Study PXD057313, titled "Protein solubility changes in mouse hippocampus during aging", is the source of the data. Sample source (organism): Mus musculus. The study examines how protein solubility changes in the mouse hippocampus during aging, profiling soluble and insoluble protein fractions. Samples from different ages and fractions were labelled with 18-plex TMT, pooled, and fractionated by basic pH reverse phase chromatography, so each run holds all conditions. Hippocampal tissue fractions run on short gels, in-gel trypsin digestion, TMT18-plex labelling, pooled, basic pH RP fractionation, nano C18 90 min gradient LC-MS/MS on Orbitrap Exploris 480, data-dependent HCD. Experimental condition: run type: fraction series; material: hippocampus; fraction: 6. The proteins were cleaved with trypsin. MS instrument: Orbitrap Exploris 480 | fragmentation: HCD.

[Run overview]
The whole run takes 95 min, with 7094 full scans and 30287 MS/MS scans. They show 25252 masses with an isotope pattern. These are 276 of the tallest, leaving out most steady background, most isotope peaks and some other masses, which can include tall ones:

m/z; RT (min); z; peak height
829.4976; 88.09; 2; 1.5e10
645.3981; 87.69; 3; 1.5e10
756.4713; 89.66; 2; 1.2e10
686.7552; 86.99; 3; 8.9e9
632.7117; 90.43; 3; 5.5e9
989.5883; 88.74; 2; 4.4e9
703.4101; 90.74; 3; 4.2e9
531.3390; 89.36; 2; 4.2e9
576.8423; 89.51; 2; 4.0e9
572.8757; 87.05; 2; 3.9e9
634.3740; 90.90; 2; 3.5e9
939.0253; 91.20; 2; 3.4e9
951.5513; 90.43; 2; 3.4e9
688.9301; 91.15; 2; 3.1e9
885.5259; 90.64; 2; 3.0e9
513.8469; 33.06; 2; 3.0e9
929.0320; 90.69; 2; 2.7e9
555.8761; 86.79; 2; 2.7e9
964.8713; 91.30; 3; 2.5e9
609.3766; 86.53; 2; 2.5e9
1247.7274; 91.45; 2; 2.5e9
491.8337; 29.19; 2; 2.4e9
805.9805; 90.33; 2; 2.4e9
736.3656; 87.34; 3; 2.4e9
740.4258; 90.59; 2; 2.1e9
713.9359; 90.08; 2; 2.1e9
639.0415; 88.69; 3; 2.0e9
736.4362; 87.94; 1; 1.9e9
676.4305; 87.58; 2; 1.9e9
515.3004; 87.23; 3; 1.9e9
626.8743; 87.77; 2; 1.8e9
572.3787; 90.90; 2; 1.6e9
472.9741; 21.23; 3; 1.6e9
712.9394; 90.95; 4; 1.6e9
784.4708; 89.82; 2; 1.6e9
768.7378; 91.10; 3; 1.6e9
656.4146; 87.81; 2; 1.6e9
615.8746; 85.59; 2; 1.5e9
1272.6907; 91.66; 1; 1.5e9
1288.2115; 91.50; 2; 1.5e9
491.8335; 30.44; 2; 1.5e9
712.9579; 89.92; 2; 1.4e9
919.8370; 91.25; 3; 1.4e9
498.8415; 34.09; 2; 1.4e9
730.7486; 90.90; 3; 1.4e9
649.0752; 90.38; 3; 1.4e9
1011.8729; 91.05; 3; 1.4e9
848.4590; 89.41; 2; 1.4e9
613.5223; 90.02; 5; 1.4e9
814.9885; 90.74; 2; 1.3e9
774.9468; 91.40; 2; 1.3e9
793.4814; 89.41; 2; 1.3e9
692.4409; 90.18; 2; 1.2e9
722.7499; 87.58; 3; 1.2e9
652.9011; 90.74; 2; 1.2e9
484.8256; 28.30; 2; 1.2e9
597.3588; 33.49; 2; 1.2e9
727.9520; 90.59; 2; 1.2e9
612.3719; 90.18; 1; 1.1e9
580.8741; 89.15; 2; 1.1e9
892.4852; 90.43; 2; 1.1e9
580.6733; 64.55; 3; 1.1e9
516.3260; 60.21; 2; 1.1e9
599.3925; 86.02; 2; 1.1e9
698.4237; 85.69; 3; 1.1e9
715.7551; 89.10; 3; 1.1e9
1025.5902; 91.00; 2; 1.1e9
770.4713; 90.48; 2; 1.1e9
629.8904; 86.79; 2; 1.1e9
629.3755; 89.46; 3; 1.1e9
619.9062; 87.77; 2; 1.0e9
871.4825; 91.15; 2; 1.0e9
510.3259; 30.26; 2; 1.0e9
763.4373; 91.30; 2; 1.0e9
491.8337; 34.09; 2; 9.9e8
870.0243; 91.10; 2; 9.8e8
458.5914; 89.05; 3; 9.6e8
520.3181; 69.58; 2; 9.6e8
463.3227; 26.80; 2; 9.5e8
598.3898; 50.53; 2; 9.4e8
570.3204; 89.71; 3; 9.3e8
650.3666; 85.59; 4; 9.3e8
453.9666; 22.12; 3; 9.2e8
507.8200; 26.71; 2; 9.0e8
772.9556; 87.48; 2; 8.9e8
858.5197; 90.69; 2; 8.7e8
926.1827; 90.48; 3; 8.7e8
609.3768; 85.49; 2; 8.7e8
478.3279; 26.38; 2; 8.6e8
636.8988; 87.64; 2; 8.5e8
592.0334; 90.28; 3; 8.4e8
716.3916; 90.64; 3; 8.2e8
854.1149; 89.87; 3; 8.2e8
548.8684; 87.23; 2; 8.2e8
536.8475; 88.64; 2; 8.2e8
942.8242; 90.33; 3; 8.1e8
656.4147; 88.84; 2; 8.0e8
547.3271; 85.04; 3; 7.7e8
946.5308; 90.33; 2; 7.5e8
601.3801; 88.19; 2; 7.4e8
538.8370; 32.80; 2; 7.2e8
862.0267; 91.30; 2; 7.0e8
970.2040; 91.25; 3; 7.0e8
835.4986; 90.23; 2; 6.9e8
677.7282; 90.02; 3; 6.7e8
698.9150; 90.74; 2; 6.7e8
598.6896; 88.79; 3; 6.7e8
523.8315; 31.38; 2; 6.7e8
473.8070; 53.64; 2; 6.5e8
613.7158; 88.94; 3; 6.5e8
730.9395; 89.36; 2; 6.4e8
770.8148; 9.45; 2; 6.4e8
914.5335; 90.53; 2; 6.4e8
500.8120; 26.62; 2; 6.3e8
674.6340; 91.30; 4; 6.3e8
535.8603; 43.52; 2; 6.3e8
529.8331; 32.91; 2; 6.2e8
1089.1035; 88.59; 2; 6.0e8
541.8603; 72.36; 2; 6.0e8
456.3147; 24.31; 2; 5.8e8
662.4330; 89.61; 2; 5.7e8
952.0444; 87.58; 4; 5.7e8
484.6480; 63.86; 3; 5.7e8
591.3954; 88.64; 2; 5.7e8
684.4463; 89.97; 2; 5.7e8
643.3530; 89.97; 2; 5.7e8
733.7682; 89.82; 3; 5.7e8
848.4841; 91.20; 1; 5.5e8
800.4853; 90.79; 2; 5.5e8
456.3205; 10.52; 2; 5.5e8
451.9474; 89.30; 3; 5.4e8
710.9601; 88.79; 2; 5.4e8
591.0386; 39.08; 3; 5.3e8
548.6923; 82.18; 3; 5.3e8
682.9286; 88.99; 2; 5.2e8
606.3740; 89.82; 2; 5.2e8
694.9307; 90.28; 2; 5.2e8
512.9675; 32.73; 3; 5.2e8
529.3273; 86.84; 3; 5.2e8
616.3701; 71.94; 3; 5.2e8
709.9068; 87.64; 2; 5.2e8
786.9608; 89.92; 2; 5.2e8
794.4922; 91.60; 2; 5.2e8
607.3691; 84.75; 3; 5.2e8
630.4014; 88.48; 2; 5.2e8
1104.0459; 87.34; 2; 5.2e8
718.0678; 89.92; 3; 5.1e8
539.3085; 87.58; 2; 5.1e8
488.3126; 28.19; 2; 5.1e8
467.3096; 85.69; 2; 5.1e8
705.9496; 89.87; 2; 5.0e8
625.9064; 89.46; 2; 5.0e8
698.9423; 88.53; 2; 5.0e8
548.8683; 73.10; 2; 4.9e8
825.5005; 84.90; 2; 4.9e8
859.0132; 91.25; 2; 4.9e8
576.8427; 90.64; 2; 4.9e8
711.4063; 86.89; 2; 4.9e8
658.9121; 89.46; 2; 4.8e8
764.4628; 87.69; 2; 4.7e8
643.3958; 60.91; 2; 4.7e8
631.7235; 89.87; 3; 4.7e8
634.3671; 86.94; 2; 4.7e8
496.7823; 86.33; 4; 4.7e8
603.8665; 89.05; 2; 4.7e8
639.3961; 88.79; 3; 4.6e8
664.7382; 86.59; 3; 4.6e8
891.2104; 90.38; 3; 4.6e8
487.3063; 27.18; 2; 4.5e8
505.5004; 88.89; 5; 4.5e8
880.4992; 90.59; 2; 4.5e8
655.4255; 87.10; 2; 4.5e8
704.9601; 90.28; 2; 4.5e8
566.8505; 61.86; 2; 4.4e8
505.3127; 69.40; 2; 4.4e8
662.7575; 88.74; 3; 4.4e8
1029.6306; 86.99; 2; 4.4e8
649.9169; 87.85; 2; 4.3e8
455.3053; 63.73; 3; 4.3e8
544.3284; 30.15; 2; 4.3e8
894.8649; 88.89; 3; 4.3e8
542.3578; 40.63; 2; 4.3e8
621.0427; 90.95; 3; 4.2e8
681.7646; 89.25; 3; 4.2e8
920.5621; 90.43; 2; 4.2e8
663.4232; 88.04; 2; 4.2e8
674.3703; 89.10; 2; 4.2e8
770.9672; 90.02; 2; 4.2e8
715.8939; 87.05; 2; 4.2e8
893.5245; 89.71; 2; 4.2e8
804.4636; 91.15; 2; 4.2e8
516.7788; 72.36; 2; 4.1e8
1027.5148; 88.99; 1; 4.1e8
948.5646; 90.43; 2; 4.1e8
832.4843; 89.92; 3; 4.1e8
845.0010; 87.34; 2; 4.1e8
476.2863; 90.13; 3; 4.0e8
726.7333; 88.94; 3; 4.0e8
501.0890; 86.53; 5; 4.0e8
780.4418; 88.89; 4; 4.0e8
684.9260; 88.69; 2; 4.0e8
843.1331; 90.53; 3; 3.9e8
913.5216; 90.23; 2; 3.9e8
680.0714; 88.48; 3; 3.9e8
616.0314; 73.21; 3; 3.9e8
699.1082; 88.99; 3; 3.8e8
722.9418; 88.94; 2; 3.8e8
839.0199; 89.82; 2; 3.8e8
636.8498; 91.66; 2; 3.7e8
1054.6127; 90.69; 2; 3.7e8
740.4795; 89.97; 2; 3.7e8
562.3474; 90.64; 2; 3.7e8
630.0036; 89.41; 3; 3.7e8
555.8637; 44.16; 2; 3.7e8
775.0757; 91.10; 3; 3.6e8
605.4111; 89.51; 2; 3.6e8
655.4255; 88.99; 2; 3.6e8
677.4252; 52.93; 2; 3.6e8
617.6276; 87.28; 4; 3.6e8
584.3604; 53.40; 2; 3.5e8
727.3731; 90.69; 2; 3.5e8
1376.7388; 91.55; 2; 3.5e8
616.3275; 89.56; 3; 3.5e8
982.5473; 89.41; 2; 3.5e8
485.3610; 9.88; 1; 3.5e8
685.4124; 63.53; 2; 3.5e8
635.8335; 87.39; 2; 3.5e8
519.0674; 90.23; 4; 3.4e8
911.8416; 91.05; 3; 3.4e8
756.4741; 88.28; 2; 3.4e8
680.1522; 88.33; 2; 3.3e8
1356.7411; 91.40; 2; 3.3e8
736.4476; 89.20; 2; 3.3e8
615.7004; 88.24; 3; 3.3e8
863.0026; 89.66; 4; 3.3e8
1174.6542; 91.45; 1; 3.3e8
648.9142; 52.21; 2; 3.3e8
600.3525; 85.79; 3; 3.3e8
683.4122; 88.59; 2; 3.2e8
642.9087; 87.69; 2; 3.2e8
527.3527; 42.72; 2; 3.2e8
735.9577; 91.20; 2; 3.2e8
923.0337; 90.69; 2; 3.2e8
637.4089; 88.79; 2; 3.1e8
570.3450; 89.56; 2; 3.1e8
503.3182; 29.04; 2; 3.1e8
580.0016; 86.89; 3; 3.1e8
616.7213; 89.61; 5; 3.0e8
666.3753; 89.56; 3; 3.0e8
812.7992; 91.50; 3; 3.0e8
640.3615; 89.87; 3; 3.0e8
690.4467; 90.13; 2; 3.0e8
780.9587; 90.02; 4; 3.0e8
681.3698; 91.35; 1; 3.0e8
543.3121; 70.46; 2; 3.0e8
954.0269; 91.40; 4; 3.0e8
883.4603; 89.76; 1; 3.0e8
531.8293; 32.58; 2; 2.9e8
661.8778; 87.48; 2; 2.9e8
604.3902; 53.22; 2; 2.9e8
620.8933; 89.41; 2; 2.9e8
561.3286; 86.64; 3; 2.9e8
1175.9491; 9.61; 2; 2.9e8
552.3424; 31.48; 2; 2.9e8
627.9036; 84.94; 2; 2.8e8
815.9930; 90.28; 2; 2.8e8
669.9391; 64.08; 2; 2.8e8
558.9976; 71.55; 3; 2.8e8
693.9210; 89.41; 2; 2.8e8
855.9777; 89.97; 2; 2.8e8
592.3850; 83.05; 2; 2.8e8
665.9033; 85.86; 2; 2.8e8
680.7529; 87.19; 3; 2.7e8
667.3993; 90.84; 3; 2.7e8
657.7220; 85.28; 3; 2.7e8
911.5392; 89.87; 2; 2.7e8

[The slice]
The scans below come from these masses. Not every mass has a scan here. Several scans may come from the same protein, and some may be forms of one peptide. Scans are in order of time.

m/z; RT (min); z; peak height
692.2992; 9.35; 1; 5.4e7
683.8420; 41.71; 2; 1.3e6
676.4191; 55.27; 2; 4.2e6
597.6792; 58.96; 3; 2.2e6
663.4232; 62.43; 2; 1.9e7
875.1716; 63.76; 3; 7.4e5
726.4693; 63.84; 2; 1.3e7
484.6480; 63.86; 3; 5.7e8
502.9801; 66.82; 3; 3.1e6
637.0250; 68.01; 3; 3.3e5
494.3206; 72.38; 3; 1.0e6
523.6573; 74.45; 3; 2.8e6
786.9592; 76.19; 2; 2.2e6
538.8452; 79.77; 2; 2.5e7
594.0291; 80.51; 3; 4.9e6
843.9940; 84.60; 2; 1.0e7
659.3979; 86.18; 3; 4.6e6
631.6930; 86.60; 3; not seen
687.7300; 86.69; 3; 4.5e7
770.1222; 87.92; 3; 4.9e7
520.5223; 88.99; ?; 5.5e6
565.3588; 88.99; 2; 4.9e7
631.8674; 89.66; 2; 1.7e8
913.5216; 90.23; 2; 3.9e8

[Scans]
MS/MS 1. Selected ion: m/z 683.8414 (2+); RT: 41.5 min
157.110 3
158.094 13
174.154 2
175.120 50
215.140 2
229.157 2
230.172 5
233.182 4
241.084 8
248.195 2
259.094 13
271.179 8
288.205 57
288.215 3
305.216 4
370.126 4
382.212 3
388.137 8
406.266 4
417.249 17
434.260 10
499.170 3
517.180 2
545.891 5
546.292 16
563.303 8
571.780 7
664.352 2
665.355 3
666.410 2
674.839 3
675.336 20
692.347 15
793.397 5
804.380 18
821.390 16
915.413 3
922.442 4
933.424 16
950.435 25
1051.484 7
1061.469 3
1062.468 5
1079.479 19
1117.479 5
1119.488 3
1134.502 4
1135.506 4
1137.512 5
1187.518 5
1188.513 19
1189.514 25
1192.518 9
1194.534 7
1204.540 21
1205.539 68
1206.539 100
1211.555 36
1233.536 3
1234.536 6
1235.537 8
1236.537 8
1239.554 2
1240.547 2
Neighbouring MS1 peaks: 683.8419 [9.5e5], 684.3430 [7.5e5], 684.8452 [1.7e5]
Proposed sequence: [+304.2071]-EEEEEELR, 0.80 / [+304.2071]-EEEEEEIR, 0.20
I/L variants: identical fragment masses.
Peak assignments (best match):
175.120	y1
288.205	y2
417.249	y3
546.292	y4
675.336	y5
804.380	y6
933.424	y7
434.260	b1
563.303	b2
692.347	b3
821.390	b4
950.435	b5
1079.479	b6
157.110	y1-H2O
158.094	y1-NH3
271.179	y2-NH3
915.413	y7-H2O
1061.469	b6-H2O
406.266	a1
664.352	a3
793.397	a4
922.442	a5
1051.484	a6
674.839	p-H2O(2+)
241.084	int(EE-H2O)
259.094	int(EE)
370.126	int(EEE-H2O)
388.137	int(EEE)
517.180	int(EEEE)
305.216	cleaved tag

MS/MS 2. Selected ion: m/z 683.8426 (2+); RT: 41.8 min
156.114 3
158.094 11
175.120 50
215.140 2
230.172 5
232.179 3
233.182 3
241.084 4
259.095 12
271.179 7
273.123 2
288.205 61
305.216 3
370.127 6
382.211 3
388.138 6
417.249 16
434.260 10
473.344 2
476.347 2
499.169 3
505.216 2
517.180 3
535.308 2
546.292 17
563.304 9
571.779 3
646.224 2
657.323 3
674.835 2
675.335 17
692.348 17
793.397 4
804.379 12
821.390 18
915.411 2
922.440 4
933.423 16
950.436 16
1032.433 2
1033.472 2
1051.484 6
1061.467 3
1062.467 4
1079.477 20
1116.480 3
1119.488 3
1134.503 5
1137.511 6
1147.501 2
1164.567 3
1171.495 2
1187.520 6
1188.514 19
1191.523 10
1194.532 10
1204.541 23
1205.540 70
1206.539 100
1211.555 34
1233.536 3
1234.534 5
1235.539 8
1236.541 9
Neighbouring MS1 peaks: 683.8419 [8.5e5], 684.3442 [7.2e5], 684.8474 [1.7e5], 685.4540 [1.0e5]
Proposed sequence: [+304.2071]-EEEEEELR, 0.80 / [+304.2071]-EEEEEEIR, 0.20
I/L variants: identical fragment masses.
Peak assignments (best match):
175.120	y1
288.205	y2
417.249	y3
546.292	y4
675.335	y5
804.379	y6
933.423	y7
434.260	b1
563.304	b2
692.348	b3
821.390	b4
950.436	b5
1079.477	b6
158.094	y1-NH3
271.179	y2-NH3
657.323	y5-H2O
915.411	y7-H2O
1061.467	b6-H2O
535.308	a2
793.397	a4
922.440	a5
1051.484	a6
674.835	p-H2O(2+)
241.084	int(EE-H2O)
259.095	int(EE)
370.127	int(EEE-H2O)
388.138	int(EEE)
517.180	int(EEEE)
305.216	cleaved tag

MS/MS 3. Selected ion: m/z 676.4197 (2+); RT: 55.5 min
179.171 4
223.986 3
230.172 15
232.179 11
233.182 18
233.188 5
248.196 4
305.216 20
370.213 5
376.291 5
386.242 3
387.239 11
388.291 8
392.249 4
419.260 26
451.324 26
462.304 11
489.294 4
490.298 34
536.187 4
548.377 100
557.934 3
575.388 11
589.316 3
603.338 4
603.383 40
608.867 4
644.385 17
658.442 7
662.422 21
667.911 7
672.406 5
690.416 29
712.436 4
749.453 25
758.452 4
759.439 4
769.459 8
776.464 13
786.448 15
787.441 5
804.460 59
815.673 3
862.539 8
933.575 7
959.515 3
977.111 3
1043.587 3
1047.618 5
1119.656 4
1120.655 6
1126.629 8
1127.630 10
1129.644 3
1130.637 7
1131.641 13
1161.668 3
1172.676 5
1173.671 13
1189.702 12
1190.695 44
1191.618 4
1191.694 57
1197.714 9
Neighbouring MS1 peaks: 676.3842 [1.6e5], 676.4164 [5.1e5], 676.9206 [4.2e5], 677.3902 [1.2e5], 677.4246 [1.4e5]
Proposed sequence: [+304.2071]-NALSNPK[+304.2071], 0.99
Peak assignments:
451.324	y1
548.377	y2
662.422	y3
749.453	y4
862.539	y5
933.575	y6
419.260	b1
490.298	b2
603.383	b3
690.416	b4
804.460	b5
672.406	b4-H2O
786.448	b5-H2O
787.441	b5-NH3
462.304	a2
575.388	a3
776.464	a5
667.911	p-NH3(2+)
305.216	cleaved tag

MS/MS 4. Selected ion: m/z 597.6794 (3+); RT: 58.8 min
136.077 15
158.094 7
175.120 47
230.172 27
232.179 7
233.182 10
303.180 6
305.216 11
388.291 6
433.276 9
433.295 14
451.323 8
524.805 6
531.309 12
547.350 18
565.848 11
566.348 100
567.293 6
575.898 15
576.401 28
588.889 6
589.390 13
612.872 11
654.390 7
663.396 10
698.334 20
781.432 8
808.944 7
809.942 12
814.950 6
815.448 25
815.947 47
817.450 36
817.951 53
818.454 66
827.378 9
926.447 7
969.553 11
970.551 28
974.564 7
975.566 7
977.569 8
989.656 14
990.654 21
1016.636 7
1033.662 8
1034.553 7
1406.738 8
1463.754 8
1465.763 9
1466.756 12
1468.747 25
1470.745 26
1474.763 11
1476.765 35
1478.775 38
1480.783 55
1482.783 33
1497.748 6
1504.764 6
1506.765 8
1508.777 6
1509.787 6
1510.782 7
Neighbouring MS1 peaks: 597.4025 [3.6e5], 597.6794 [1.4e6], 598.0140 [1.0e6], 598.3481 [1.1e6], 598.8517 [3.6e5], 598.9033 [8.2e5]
Proposed sequence: [+304.2071]-QK[+304.2071]VEMTYQR, 0.99
Peak assignments:
175.120	y1
303.180	y2
567.293	y4
698.334	y5
827.378	y6
926.447	y7
433.276	b1
433.295	b2(2+)
547.350	b4(2+)
612.872	b5(2+)
663.396	b6(2+)
158.094	y1-NH3
654.390	b6-H2O(2+)
136.077	imm Y
305.216	cleaved tag

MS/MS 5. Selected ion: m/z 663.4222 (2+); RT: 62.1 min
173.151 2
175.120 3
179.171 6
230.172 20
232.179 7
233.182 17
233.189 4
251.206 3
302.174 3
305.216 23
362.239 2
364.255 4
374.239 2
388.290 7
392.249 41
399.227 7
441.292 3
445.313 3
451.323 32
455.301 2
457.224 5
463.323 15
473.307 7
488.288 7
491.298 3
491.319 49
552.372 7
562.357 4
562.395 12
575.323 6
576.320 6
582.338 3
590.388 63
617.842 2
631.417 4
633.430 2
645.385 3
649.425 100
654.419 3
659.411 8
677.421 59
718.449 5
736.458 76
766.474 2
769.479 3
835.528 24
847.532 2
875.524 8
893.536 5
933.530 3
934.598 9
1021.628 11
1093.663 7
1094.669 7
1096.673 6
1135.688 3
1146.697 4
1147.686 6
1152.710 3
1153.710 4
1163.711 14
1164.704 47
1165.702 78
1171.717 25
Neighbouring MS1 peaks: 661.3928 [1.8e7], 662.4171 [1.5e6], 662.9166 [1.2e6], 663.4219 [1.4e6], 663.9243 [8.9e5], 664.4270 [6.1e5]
Proposed sequence: [+304.2071]-SVVSPTK[+304.2071], 0.99
Peak assignments:
451.323	y1
552.372	y2
649.425	y3
736.458	y4
835.528	y5
934.598	y6
392.249	b1
491.319	b2
590.388	b3
677.421	b4
875.524	b6
631.417	y3-H2O
718.449	y4-H2O
473.307	b2-H2O
659.411	b4-H2O
364.255	a1
463.323	a2
562.395	a3
847.532	a6
654.419	p-H2O(2+)
305.216	cleaved tag

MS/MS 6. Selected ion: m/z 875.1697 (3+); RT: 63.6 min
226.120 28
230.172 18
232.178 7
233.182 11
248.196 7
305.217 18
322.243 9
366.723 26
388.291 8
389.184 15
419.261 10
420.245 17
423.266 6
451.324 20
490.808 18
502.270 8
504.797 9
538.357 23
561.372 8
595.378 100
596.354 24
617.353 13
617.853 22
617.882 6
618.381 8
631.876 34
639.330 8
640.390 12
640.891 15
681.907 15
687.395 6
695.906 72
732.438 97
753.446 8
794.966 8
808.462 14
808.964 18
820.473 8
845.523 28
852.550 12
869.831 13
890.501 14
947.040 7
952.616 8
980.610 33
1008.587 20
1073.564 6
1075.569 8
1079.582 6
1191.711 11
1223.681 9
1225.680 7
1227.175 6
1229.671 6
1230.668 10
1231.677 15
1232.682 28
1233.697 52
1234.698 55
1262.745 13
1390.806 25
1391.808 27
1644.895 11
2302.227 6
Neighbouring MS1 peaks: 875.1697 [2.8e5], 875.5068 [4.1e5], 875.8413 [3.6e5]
Proposed sequence: [+304.2071]-DK[+304.2071]QPNAQPQYLHGSK[+304.2071], 0.99
Peak assignments:
451.324	y1
538.357	y2
595.378	y3
732.438	y4
366.723	y4(2+)
845.523	y5
423.266	y5(2+)
1008.587	y6
504.797	y6(2+)
1233.697	y8
617.353	y8(2+)
420.245	b1
852.550	b2
980.610	b3
490.808	b3(2+)
1191.711	b5
596.354	b5(2+)
1262.745	b6
631.876	b6(2+)
1390.806	b7
695.906	b7(2+)
808.462	b9(2+)
687.395	b7-NH3(2+)
952.616	a3
226.120	int(QP)
389.184	int(PQY)
502.270	int(PQYL)
561.372	int(K[+304.2071]Q)
639.330	int(PQYLH)
305.217	cleaved tag
808.964	b9(2+) isotope
1234.698	y8 isotope
1391.808	b7 isotope

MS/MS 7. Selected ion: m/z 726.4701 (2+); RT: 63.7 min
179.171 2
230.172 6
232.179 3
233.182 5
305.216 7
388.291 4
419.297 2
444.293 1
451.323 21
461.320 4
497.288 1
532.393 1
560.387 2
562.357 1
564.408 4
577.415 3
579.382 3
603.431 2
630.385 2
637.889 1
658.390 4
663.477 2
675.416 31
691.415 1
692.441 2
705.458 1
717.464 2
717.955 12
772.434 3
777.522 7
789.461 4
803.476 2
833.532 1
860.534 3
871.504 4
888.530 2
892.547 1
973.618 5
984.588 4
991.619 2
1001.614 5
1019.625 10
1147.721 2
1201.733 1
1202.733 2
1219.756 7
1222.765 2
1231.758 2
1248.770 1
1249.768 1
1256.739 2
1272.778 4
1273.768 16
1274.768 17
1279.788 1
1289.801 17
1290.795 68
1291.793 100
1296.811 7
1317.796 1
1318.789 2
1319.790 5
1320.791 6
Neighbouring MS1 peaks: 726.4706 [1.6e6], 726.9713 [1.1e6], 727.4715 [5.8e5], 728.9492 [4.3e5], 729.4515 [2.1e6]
Proposed sequence: [+304.2071]-RVDNVLK[+304.2071], 0.99
Peak assignments:
451.323	y1
564.408	y2
663.477	y3
777.522	y4
892.547	y5
991.619	y6
461.320	b1
560.387	b2
675.416	b3
789.461	b4
888.530	b5
1001.614	b6
658.390	b3-NH3
772.434	b4-NH3
871.504	b5-NH3
984.588	b6-NH3
532.393	a2
860.534	a5
973.618	a6
717.464	p-H2O(2+)
717.955	p-NH3(2+)
305.216	cleaved tag

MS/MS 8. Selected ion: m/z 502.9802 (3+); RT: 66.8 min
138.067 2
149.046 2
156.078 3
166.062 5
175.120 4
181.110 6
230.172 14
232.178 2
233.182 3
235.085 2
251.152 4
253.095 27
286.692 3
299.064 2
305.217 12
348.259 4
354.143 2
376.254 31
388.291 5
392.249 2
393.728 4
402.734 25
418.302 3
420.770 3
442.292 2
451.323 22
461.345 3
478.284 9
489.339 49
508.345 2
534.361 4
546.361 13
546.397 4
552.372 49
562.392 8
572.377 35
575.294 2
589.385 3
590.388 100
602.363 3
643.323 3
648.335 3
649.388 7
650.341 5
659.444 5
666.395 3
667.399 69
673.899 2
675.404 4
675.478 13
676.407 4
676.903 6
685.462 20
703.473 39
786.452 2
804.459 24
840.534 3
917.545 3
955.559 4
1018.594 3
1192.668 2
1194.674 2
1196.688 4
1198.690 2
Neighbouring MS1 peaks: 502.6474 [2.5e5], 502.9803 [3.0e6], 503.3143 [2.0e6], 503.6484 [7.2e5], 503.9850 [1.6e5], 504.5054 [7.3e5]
Proposed sequence: [+304.2071]-ALTIHDTK[+304.2071], 0.99
Peak assignments:
451.323	y1
552.372	y2
667.399	y3
804.459	y4
402.734	y4(2+)
917.545	y5
1018.594	y6
376.254	b1
489.339	b2
590.388	b3
703.473	b4
840.534	b5
420.770	b5(2+)
955.559	b6
478.284	b6(2+)
534.361	y2-H2O
649.388	y3-H2O
786.452	y4-H2O
393.728	y4-H2O(2+)
572.377	b3-H2O
685.462	b4-H2O
348.259	a1
461.345	a2
562.392	a3
675.478	a4
251.152	int(IH)
253.095	int(HD)
354.143	int(HDT)
305.217	cleaved tag

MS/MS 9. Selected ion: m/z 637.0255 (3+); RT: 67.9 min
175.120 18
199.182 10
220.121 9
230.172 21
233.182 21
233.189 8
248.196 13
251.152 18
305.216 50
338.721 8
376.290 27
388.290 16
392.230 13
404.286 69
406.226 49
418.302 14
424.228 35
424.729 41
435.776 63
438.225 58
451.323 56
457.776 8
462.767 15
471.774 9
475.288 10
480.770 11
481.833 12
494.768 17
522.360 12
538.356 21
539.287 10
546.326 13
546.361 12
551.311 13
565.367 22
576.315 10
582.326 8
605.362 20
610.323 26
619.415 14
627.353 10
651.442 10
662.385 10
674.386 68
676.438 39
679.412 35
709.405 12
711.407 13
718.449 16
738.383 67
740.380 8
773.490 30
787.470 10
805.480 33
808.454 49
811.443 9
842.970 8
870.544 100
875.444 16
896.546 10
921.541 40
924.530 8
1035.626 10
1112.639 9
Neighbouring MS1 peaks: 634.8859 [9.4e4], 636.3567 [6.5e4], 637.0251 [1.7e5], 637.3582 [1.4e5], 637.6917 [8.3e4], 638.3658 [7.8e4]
Proposed sequence: [+304.2071]-SM[+15.9949]AQHLIENNK[+304.2071], 0.99
Peak assignments:
451.323	y1
565.367	y2
679.412	y3
808.454	y4
921.541	y5
539.287	b2
610.323	b3
738.383	b4
875.444	b5
438.225	b5(2+)
494.768	b6(2+)
551.311	b7(2+)
662.385	y3-NH3
475.288	b2-CH4SO
546.326	b3-CH4SO
674.386	b4-CH4SO
811.443	b5-CH4SO
924.530	b6-CH4SO
582.326	a3
305.216	cleaved tag

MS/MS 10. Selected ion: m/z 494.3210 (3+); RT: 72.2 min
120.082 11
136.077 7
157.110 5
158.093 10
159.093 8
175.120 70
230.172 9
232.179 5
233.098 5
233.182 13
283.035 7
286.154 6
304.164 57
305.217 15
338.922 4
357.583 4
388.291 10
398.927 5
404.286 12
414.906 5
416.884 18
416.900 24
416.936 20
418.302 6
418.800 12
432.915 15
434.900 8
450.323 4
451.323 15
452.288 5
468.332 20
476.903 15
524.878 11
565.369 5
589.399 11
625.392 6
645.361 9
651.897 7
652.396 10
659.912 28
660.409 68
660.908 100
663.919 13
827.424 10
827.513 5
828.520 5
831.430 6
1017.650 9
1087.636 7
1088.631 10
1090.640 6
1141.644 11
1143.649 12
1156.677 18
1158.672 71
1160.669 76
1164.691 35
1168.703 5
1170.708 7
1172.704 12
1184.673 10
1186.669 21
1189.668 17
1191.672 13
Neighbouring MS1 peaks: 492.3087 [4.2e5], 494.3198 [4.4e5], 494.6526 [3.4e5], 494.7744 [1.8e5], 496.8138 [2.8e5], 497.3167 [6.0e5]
Proposed sequence: [+304.2071]-VK[+304.2071]VLEER, 0.98
Peak assignments:
175.120	y1
304.164	y2
645.361	y5
404.286	b1
418.800	b2(2+)
468.332	b3(2+)
524.878	b4(2+)
589.399	b5(2+)
157.110	y1-H2O
158.093	y1-NH3
286.154	y2-H2O
305.217	cleaved tag

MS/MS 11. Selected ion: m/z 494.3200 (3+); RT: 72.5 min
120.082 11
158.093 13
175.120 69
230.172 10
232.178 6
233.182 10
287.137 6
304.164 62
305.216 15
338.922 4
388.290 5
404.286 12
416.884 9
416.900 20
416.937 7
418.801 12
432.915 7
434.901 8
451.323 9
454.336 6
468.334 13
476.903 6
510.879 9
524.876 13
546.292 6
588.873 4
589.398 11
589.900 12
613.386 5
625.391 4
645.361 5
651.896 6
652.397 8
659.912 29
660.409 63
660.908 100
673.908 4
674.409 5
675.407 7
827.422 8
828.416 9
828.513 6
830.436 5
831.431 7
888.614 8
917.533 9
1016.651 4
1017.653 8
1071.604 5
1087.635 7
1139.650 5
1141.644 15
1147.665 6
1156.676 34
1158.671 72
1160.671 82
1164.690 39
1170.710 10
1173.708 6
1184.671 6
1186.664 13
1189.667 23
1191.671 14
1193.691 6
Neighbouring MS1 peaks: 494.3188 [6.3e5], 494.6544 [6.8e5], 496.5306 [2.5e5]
The same precursor as scan 10 and at about the same time. Recurring here: that scan's b1, b2(2+), b3(2+), b4(2+), b5(2+), y1, y2 and y5.
Proposed sequence: [+304.2071]-VK[+304.2071]VLEER, 0.98
Peak assignments:
175.120	y1
304.164	y2
546.292	y4
645.361	y5
404.286	b1
418.801	b2(2+)
468.334	b3(2+)
524.876	b4(2+)
589.398	b5(2+)
158.093	y1-NH3
287.137	y2-NH3
305.216	cleaved tag
589.900	b5(2+) isotope

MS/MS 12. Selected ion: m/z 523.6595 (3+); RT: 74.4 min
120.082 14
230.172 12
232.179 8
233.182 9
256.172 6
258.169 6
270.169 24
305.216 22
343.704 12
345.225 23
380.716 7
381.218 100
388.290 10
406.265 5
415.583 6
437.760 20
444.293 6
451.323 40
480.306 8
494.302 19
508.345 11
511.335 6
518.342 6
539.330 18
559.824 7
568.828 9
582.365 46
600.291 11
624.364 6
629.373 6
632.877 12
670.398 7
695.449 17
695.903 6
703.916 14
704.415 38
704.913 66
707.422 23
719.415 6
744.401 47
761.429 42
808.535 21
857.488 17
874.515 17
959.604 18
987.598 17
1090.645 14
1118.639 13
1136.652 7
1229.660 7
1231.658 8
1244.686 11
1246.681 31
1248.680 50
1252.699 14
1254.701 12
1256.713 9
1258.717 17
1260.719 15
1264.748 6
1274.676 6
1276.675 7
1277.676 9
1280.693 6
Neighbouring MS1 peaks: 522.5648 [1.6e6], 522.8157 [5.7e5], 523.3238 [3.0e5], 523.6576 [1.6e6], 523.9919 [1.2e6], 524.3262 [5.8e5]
Proposed sequence: [+304.2071]-RGQDLIMK[+304.2071], 0.95
Peak assignments:
451.323	y1
582.365	y2
695.449	y3
808.535	y4
518.342	b2
761.429	b4
381.218	b4(2+)
874.515	b5
437.760	b5(2+)
987.598	b6
494.302	b6(2+)
1118.639	b7
559.824	b7(2+)
629.373	b3-NH3
744.401	b4-NH3
857.488	b5-NH3
959.604	a6
1090.645	a7
305.216	cleaved tag

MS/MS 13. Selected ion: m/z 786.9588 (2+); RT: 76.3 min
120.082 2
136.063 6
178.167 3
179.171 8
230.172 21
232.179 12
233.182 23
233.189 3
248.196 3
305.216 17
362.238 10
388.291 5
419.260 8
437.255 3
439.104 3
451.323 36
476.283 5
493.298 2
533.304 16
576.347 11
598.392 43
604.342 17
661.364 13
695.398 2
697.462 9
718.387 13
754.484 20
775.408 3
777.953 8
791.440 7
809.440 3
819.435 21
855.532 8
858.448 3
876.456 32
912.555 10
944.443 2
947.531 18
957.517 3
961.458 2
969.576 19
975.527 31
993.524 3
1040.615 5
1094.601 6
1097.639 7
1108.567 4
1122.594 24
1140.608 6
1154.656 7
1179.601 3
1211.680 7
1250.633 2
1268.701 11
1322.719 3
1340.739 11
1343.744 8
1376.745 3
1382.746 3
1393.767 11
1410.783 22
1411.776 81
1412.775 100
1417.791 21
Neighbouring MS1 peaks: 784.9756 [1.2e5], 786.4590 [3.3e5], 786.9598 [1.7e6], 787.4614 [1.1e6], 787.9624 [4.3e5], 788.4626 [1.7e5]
Proposed sequence: [+304.2071]-GGGGAGGTGVFK[+304.2071], 0.99
Peak assignments:
451.323	y1
598.392	y2
697.462	y3
754.484	y4
855.532	y5
912.555	y6
969.576	y7
1040.615	y8
1097.639	y9
1154.656	y10
1211.680	y11
362.238	b1
419.260	b2
476.283	b3
533.304	b4
604.342	b5
661.364	b6
718.387	b7
819.435	b8
876.456	b9
975.527	b10
1122.594	b11
858.448	b9-H2O
957.517	b10-H2O
576.347	a5
791.440	a8
947.531	a10
1094.601	a11
777.953	p-H2O(2+)
120.082	imm F
305.216	cleaved tag

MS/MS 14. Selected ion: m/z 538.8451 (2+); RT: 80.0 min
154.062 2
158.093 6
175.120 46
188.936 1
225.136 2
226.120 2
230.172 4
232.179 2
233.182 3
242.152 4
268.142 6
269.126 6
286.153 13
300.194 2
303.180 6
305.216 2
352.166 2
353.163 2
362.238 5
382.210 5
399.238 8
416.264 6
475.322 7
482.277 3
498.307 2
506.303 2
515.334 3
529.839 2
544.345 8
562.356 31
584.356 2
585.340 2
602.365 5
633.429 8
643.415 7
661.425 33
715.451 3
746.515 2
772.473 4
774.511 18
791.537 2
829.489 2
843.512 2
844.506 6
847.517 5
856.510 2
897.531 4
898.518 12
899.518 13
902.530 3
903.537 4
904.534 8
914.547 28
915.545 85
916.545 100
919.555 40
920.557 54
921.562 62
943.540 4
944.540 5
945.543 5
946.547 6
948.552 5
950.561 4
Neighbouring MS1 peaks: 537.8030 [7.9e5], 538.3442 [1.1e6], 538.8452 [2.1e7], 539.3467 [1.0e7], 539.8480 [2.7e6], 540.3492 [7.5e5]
Proposed sequence: [+304.2071]-GLSVLQR, 0.99
Peak assignments:
175.120	y1
303.180	y2
416.264	y3
515.334	y4
602.365	y5
715.451	y6
362.238	b1
475.322	b2
562.356	b3
661.425	b4
774.511	b5
158.093	y1-NH3
286.153	y2-NH3
399.238	y3-NH3
498.307	y4-NH3
584.356	y5-H2O
585.340	y5-NH3
544.345	b3-H2O
643.415	b4-H2O
633.429	a4
746.515	a5
529.839	p-H2O(2+)
300.194	int(LSV)
305.216	cleaved tag

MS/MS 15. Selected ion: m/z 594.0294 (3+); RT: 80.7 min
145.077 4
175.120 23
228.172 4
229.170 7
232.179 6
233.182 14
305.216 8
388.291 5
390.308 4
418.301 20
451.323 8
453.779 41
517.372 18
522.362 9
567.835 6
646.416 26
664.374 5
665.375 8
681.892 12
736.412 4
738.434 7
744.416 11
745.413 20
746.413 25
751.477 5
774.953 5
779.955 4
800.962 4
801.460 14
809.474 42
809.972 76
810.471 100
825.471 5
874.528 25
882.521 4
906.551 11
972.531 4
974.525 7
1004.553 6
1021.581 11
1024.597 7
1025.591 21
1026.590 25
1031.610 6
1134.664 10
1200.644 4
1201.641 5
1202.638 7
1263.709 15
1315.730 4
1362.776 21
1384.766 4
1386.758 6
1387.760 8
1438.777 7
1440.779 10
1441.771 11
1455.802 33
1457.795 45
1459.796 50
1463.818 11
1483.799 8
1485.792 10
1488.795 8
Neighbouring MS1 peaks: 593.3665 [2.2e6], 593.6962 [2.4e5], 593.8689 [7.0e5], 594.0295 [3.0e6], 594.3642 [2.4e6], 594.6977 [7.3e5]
Proposed sequence: [+304.2071]-LVEIDNGK[+304.2071]QR, 0.99
Peak assignments:
175.120	y1
906.551	y5
453.779	y5(2+)
1021.581	y6
1134.664	y7
567.835	y7(2+)
1263.709	y8
1362.776	y9
681.892	y9(2+)
418.301	b1
517.372	b2
646.416	b3
874.528	b5
1004.553	y6-NH3
390.308	a1
305.216	cleaved tag

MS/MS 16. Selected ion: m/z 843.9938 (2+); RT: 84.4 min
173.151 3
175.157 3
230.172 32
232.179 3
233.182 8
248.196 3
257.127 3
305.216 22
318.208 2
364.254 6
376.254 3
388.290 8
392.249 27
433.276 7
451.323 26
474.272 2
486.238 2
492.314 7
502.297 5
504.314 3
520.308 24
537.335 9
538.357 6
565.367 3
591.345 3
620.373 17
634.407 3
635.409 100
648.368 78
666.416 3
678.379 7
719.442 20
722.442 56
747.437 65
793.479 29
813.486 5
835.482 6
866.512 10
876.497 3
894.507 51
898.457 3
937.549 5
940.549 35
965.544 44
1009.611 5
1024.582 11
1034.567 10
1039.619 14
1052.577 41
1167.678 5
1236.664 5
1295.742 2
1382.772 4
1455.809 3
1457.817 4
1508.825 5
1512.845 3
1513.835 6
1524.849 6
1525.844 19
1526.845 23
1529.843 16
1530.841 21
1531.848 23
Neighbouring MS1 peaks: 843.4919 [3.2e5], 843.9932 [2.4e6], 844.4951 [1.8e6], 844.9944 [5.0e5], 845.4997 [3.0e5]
Proposed sequence: [+304.2071]-SQQVFASPSK[+304.2071], 0.99
Peak assignments:
451.323	y1
538.357	y2
635.409	y3
722.442	y4
793.479	y5
940.549	y6
1039.619	y7
1167.678	y8
1295.742	y9
392.249	b1
520.308	b2
648.368	b3
747.437	b4
894.507	b5
965.544	b6
1052.577	b7
1236.664	b9
502.297	b2-H2O
876.497	b5-H2O
1034.567	b7-H2O
364.254	a1
492.314	a2
620.373	a3
719.442	a4
866.512	a5
937.549	a6
1024.582	a7
835.482	p-NH3(2+)
257.127	int(QQ)
305.216	cleaved tag

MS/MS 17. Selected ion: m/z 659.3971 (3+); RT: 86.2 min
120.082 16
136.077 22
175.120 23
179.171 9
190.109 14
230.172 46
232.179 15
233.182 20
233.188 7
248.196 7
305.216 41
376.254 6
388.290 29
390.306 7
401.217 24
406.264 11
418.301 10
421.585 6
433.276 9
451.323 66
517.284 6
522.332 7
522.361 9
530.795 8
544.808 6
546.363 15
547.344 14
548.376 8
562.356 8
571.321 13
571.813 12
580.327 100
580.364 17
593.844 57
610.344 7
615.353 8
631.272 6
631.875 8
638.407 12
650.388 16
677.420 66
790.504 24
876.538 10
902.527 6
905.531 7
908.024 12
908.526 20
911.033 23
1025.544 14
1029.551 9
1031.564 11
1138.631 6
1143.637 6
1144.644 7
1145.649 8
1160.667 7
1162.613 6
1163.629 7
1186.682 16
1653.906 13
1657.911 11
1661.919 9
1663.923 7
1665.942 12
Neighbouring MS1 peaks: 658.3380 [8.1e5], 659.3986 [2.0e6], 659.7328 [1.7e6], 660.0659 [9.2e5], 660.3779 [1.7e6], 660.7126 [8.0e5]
Proposed sequence: [+304.2071]-K[+304.2071]NGYDLPEK[+304.2071], 0.99
Peak assignments:
451.323	y1
580.364	y2
677.420	y3
790.504	y4
905.531	y5
1186.682	b5
593.844	b5(2+)
650.388	b6(2+)
562.356	y2-H2O
136.077	imm Y
305.216	cleaved tag

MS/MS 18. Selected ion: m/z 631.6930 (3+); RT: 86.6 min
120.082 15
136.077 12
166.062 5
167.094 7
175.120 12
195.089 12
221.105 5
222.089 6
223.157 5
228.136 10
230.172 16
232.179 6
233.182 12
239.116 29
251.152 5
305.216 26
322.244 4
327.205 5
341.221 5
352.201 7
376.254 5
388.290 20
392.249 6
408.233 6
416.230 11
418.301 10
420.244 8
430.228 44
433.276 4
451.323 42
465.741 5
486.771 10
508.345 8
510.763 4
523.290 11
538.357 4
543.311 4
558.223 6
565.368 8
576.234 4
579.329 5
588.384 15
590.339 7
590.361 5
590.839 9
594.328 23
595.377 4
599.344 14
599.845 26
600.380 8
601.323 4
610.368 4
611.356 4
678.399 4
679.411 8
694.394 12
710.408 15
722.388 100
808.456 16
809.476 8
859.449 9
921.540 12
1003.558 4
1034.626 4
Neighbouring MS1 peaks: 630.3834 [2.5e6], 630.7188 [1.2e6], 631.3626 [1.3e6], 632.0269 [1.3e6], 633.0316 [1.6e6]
Compared with scan 9, this peptide measures about 16.00 Da lighter. Shared peaks include that scan's y1, y2, y3, y4 and y5. Shifted by that mass, divided by the ion's charge: that scan's b2 to 523.290, b3 to 594.328, b4 to 722.388, b5 to 859.449, b5(2+) to 430.228.
Proposed sequence: [+304.2071]-SMAQHLIENNK[+304.2071], 0.99
Peak assignments:
451.323	y1
565.368	y2
679.411	y3
808.456	y4
921.540	y5
1034.626	y6
392.249	b1
523.290	b2
594.328	b3
722.388	b4
859.449	b5
430.228	b5(2+)
486.771	b6(2+)
543.311	b7(2+)
694.394	a4
223.157	int(HL-CO)
251.152	int(HL)
305.216	cleaved tag

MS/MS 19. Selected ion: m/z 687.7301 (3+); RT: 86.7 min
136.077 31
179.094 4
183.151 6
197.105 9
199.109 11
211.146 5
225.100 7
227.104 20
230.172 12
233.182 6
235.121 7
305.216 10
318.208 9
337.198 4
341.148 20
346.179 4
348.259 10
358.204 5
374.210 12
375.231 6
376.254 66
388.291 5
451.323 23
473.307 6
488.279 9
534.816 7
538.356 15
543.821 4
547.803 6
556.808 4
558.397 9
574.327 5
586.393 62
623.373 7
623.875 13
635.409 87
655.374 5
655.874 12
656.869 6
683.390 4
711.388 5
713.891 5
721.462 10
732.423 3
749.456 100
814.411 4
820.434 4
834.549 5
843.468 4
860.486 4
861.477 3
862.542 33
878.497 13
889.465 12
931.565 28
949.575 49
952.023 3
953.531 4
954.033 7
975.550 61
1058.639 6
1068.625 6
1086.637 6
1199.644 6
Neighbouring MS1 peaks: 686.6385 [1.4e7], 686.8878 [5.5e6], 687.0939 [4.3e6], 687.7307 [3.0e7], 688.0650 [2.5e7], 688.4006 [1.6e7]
Proposed sequence: [+304.2071]-APIYISHPENPSK[+304.2071], 0.99
Peak assignments:
451.323	y1
538.356	y2
635.409	y3
318.208	y3(2+)
375.231	y4(2+)
878.497	y5
975.550	y6
488.279	y6(2+)
556.808	y7(2+)
1199.644	y8
843.468	y12(2+)
376.254	b1
473.307	b2
586.393	b3
749.456	b4
862.542	b5
949.575	b6
1086.637	b7
543.821	b7(2+)
656.869	b9(2+)
713.891	b10(2+)
732.423	y4-NH3
860.486	y5-H2O
861.477	y5-NH3
547.803	y7-H2O(2+)
931.565	b6-H2O
1068.625	b7-H2O
534.816	b7-H2O(2+)
348.259	a1
558.397	a3
721.462	a4
834.549	a5
1058.639	a7
183.151	int(PI-CO)
197.105	int(SH-CO)
199.109	int(PE-CO)
211.146	int(PI)
225.100	int(SH)
227.104	int(PE)
235.121	int(HP)
341.148	int(PEN)
374.210	int(PIY)
574.327	int(PIYIS)
711.388	int(PIYISH)
136.077	imm Y
305.216	cleaved tag

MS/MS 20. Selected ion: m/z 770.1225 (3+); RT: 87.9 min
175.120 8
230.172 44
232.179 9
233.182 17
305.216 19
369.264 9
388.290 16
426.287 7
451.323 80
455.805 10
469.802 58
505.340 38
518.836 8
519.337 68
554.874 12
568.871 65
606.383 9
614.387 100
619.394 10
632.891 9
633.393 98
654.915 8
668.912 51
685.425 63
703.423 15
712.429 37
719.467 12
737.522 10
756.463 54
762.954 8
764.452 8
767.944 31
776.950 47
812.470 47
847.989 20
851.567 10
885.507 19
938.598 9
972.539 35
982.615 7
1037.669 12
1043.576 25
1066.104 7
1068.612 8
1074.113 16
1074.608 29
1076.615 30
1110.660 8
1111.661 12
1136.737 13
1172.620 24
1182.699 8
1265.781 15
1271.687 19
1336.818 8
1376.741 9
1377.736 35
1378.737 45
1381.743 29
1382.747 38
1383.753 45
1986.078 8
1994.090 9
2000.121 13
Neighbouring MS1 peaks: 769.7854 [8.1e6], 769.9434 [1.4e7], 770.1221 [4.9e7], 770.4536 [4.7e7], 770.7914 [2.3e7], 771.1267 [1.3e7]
Proposed sequence: [+304.2071]-K[+304.2071]NSVVEASEAAYK[+304.2071], 0.99
Peak assignments:
451.323	y1
614.387	y2
685.425	y3
756.463	y4
885.507	y5
972.539	y6
1043.576	y7
1172.620	y8
1271.687	y9
737.522	b1
369.264	b1(2+)
851.567	b2
426.287	b2(2+)
938.598	b3
469.802	b3(2+)
1037.669	b4
519.337	b4(2+)
1136.737	b5
568.871	b5(2+)
1265.781	b6
633.393	b6(2+)
1336.818	b7
668.912	b7(2+)
712.429	b8(2+)
776.950	b9(2+)
812.470	b10(2+)
847.989	b11(2+)
703.423	b8-H2O(2+)
767.944	b9-H2O(2+)
764.452	p-NH3(3+)
305.216	cleaved tag

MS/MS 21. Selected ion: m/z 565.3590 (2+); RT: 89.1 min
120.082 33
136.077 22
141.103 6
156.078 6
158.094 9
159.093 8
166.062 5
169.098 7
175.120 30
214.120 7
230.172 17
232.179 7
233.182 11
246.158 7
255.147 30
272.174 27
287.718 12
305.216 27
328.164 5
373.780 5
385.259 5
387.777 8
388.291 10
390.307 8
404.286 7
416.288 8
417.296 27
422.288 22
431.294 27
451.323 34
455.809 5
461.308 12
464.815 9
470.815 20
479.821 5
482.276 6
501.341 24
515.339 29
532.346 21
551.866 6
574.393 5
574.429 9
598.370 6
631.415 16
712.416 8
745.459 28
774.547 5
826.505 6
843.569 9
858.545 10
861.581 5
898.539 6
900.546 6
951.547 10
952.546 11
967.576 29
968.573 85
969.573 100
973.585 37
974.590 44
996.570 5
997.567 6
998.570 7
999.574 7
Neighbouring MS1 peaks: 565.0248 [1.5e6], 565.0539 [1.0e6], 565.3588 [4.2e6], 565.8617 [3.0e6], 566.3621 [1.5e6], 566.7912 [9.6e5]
Proposed sequence: [+304.2071]-LNVNLPR, 0.99
Peak assignments:
175.120	y1
272.174	y2
385.259	y3
598.370	y5
712.416	y6
532.346	b2
631.415	b3
745.459	b4
858.545	b5
158.094	y1-NH3
255.147	y2-NH3
482.276	y4-NH3
390.307	a1
305.216	cleaved tag

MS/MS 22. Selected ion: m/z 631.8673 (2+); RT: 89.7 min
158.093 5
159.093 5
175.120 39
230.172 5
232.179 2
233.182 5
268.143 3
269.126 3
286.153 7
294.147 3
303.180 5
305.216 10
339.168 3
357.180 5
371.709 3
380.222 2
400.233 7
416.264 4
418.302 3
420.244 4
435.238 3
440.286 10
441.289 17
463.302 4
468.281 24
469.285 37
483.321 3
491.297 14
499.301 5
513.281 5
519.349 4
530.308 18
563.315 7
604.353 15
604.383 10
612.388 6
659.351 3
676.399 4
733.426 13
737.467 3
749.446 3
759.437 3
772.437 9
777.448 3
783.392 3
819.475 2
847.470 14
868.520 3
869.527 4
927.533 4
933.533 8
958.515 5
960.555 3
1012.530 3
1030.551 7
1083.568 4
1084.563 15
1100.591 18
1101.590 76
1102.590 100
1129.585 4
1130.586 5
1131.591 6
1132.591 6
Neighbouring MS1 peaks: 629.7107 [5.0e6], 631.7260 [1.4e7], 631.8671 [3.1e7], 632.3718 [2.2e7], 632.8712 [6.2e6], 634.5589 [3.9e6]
Proposed sequence: [+304.2071]-WIENLQR, 0.99
Peak assignments:
175.120	y1
303.180	y2
416.264	y3
530.308	y4
659.351	y5
772.437	y6
491.297	b1
604.383	b2
733.426	b3
847.470	b4
960.555	b5
158.093	y1-NH3
286.153	y2-NH3
513.281	y4-NH3
463.302	a1
819.475	a4
339.168	int(IEN-H2O)
357.180	int(IEN)
159.093	imm W
305.216	cleaved tag

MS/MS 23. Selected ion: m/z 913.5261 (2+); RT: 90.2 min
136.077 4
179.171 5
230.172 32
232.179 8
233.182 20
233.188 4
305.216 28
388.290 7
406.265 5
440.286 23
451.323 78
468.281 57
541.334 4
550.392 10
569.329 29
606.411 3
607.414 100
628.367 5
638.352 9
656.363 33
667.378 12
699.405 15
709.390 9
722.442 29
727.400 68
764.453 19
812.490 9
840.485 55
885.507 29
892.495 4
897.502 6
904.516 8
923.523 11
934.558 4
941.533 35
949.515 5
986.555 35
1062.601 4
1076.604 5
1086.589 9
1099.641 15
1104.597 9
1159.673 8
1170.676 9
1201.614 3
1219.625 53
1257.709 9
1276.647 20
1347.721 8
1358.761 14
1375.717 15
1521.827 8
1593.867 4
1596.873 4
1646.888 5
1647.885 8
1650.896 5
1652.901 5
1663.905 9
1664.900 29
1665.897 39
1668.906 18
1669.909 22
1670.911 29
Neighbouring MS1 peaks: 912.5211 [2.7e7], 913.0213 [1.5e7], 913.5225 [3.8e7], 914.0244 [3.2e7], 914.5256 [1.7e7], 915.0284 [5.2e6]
Proposed sequence: [+304.2071]-YTSALTYDGVK[+304.2071], 0.90
Peak assignments:
451.323	y1
550.392	y2
607.414	y3
722.442	y4
885.507	y5
986.555	y6
1099.641	y7
1170.676	y8
1257.709	y9
1358.761	y10
468.281	b1
569.329	b2
656.363	b3
727.400	b4
840.485	b5
941.533	b6
1104.597	b7
1219.625	b8
1276.647	b9
1375.717	b10
638.352	b3-H2O
709.390	b4-H2O
923.523	b6-H2O
1086.589	b7-H2O
1201.614	b8-H2O
440.286	a1
541.334	a2
628.367	a3
699.405	a4
812.490	a5
1076.604	a7
1347.721	a10
904.516	p-H2O(2+)
136.077	imm Y
305.216	cleaved tag

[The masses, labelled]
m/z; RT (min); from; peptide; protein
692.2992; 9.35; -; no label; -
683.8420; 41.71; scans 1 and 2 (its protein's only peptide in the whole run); [+304.2071]-EEEEEELR (I or L uncertain); Wwc2 (or a close relative) (rests on one peptide)
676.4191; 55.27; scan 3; [+304.2071]-NALSNPK[+304.2071]; Dock10
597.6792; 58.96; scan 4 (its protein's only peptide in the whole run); [+304.2071]-QK[+304.2071]VEMTYQR; Cmpk2 (rests on one peptide)
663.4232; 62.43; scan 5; [+304.2071]-SVVSPTK[+304.2071]; Ank3
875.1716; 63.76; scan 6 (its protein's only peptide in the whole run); [+304.2071]-DK[+304.2071]QPNAQPQYLHGSK[+304.2071]; Cyfip1 (rests on one peptide)
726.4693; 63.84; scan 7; [+304.2071]-RVDNVLK[+304.2071]; Syngap1
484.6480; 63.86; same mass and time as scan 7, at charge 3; [+304.2071]-RVDNVLK[+304.2071]; Syngap1
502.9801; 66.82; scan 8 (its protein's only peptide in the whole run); [+304.2071]-ALTIHDTK[+304.2071]; Uba6 (rests on one peptide)
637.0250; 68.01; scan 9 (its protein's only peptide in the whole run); [+304.2071]-SM[+15.9949]AQHLIENNK[+304.2071]; Dock9 (rests on one peptide)
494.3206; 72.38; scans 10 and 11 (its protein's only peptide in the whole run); [+304.2071]-VK[+304.2071]VLEER; Numa1 (rests on one peptide)
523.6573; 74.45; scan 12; [+304.2071]-RGQDLIMK[+304.2071]; Dnaja4
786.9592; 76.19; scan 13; [+304.2071]-GGGGAGGTGVFK[+304.2071]; Dock10
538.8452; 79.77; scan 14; [+304.2071]-GLSVLQR; Gria1
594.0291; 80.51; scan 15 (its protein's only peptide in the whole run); [+304.2071]-LVEIDNGK[+304.2071]QR; Lmna (rests on one peptide)
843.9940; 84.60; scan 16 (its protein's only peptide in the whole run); [+304.2071]-SQQVFASPSK[+304.2071]; Uncharacterized protein KIAA0930 homolog (Q3UE31) (rests on one peptide)
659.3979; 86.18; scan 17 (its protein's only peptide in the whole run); [+304.2071]-K[+304.2071]NGYDLPEK[+304.2071]; Reps1 (rests on one peptide)
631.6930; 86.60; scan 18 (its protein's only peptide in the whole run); [+304.2071]-SMAQHLIENNK[+304.2071]; Dock9 (rests on one peptide)
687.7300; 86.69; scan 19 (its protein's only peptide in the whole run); [+304.2071]-APIYISHPENPSK[+304.2071]; Camsap3 (rests on one peptide)
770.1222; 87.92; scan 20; [+304.2071]-K[+304.2071]NSVVEASEAAYK[+304.2071]; Ywhah
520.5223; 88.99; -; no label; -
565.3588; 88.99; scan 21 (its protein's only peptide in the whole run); [+304.2071]-LNVNLPR; Plch1 (or a close relative) (rests on one peptide)
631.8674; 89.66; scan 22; [+304.2071]-WIENLQR; Syngap1
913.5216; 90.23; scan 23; [+304.2071]-YTSALTYDGVK[+304.2071]; Gria1

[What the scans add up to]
- Scans 3 and 13: 2 peptides of Dedicator of cytokinesis protein 10 (Dock10, Q8BZN6). These scans cover residues 173-184 and 1448-1454 of its 2187 residues.
- Scans 7 and 22: 2 peptides of Ras/Rap GTPase-activating protein SynGAP (Syngap1, F6SEU4). These scans cover residues 242-248 and 259-265 of its 1340 residues.
- Scans 14 and 23: 2 peptides of Glutamate receptor 1 (Gria1, P23818). These scans cover residues 154-160 and 288-298 of its 907 residues.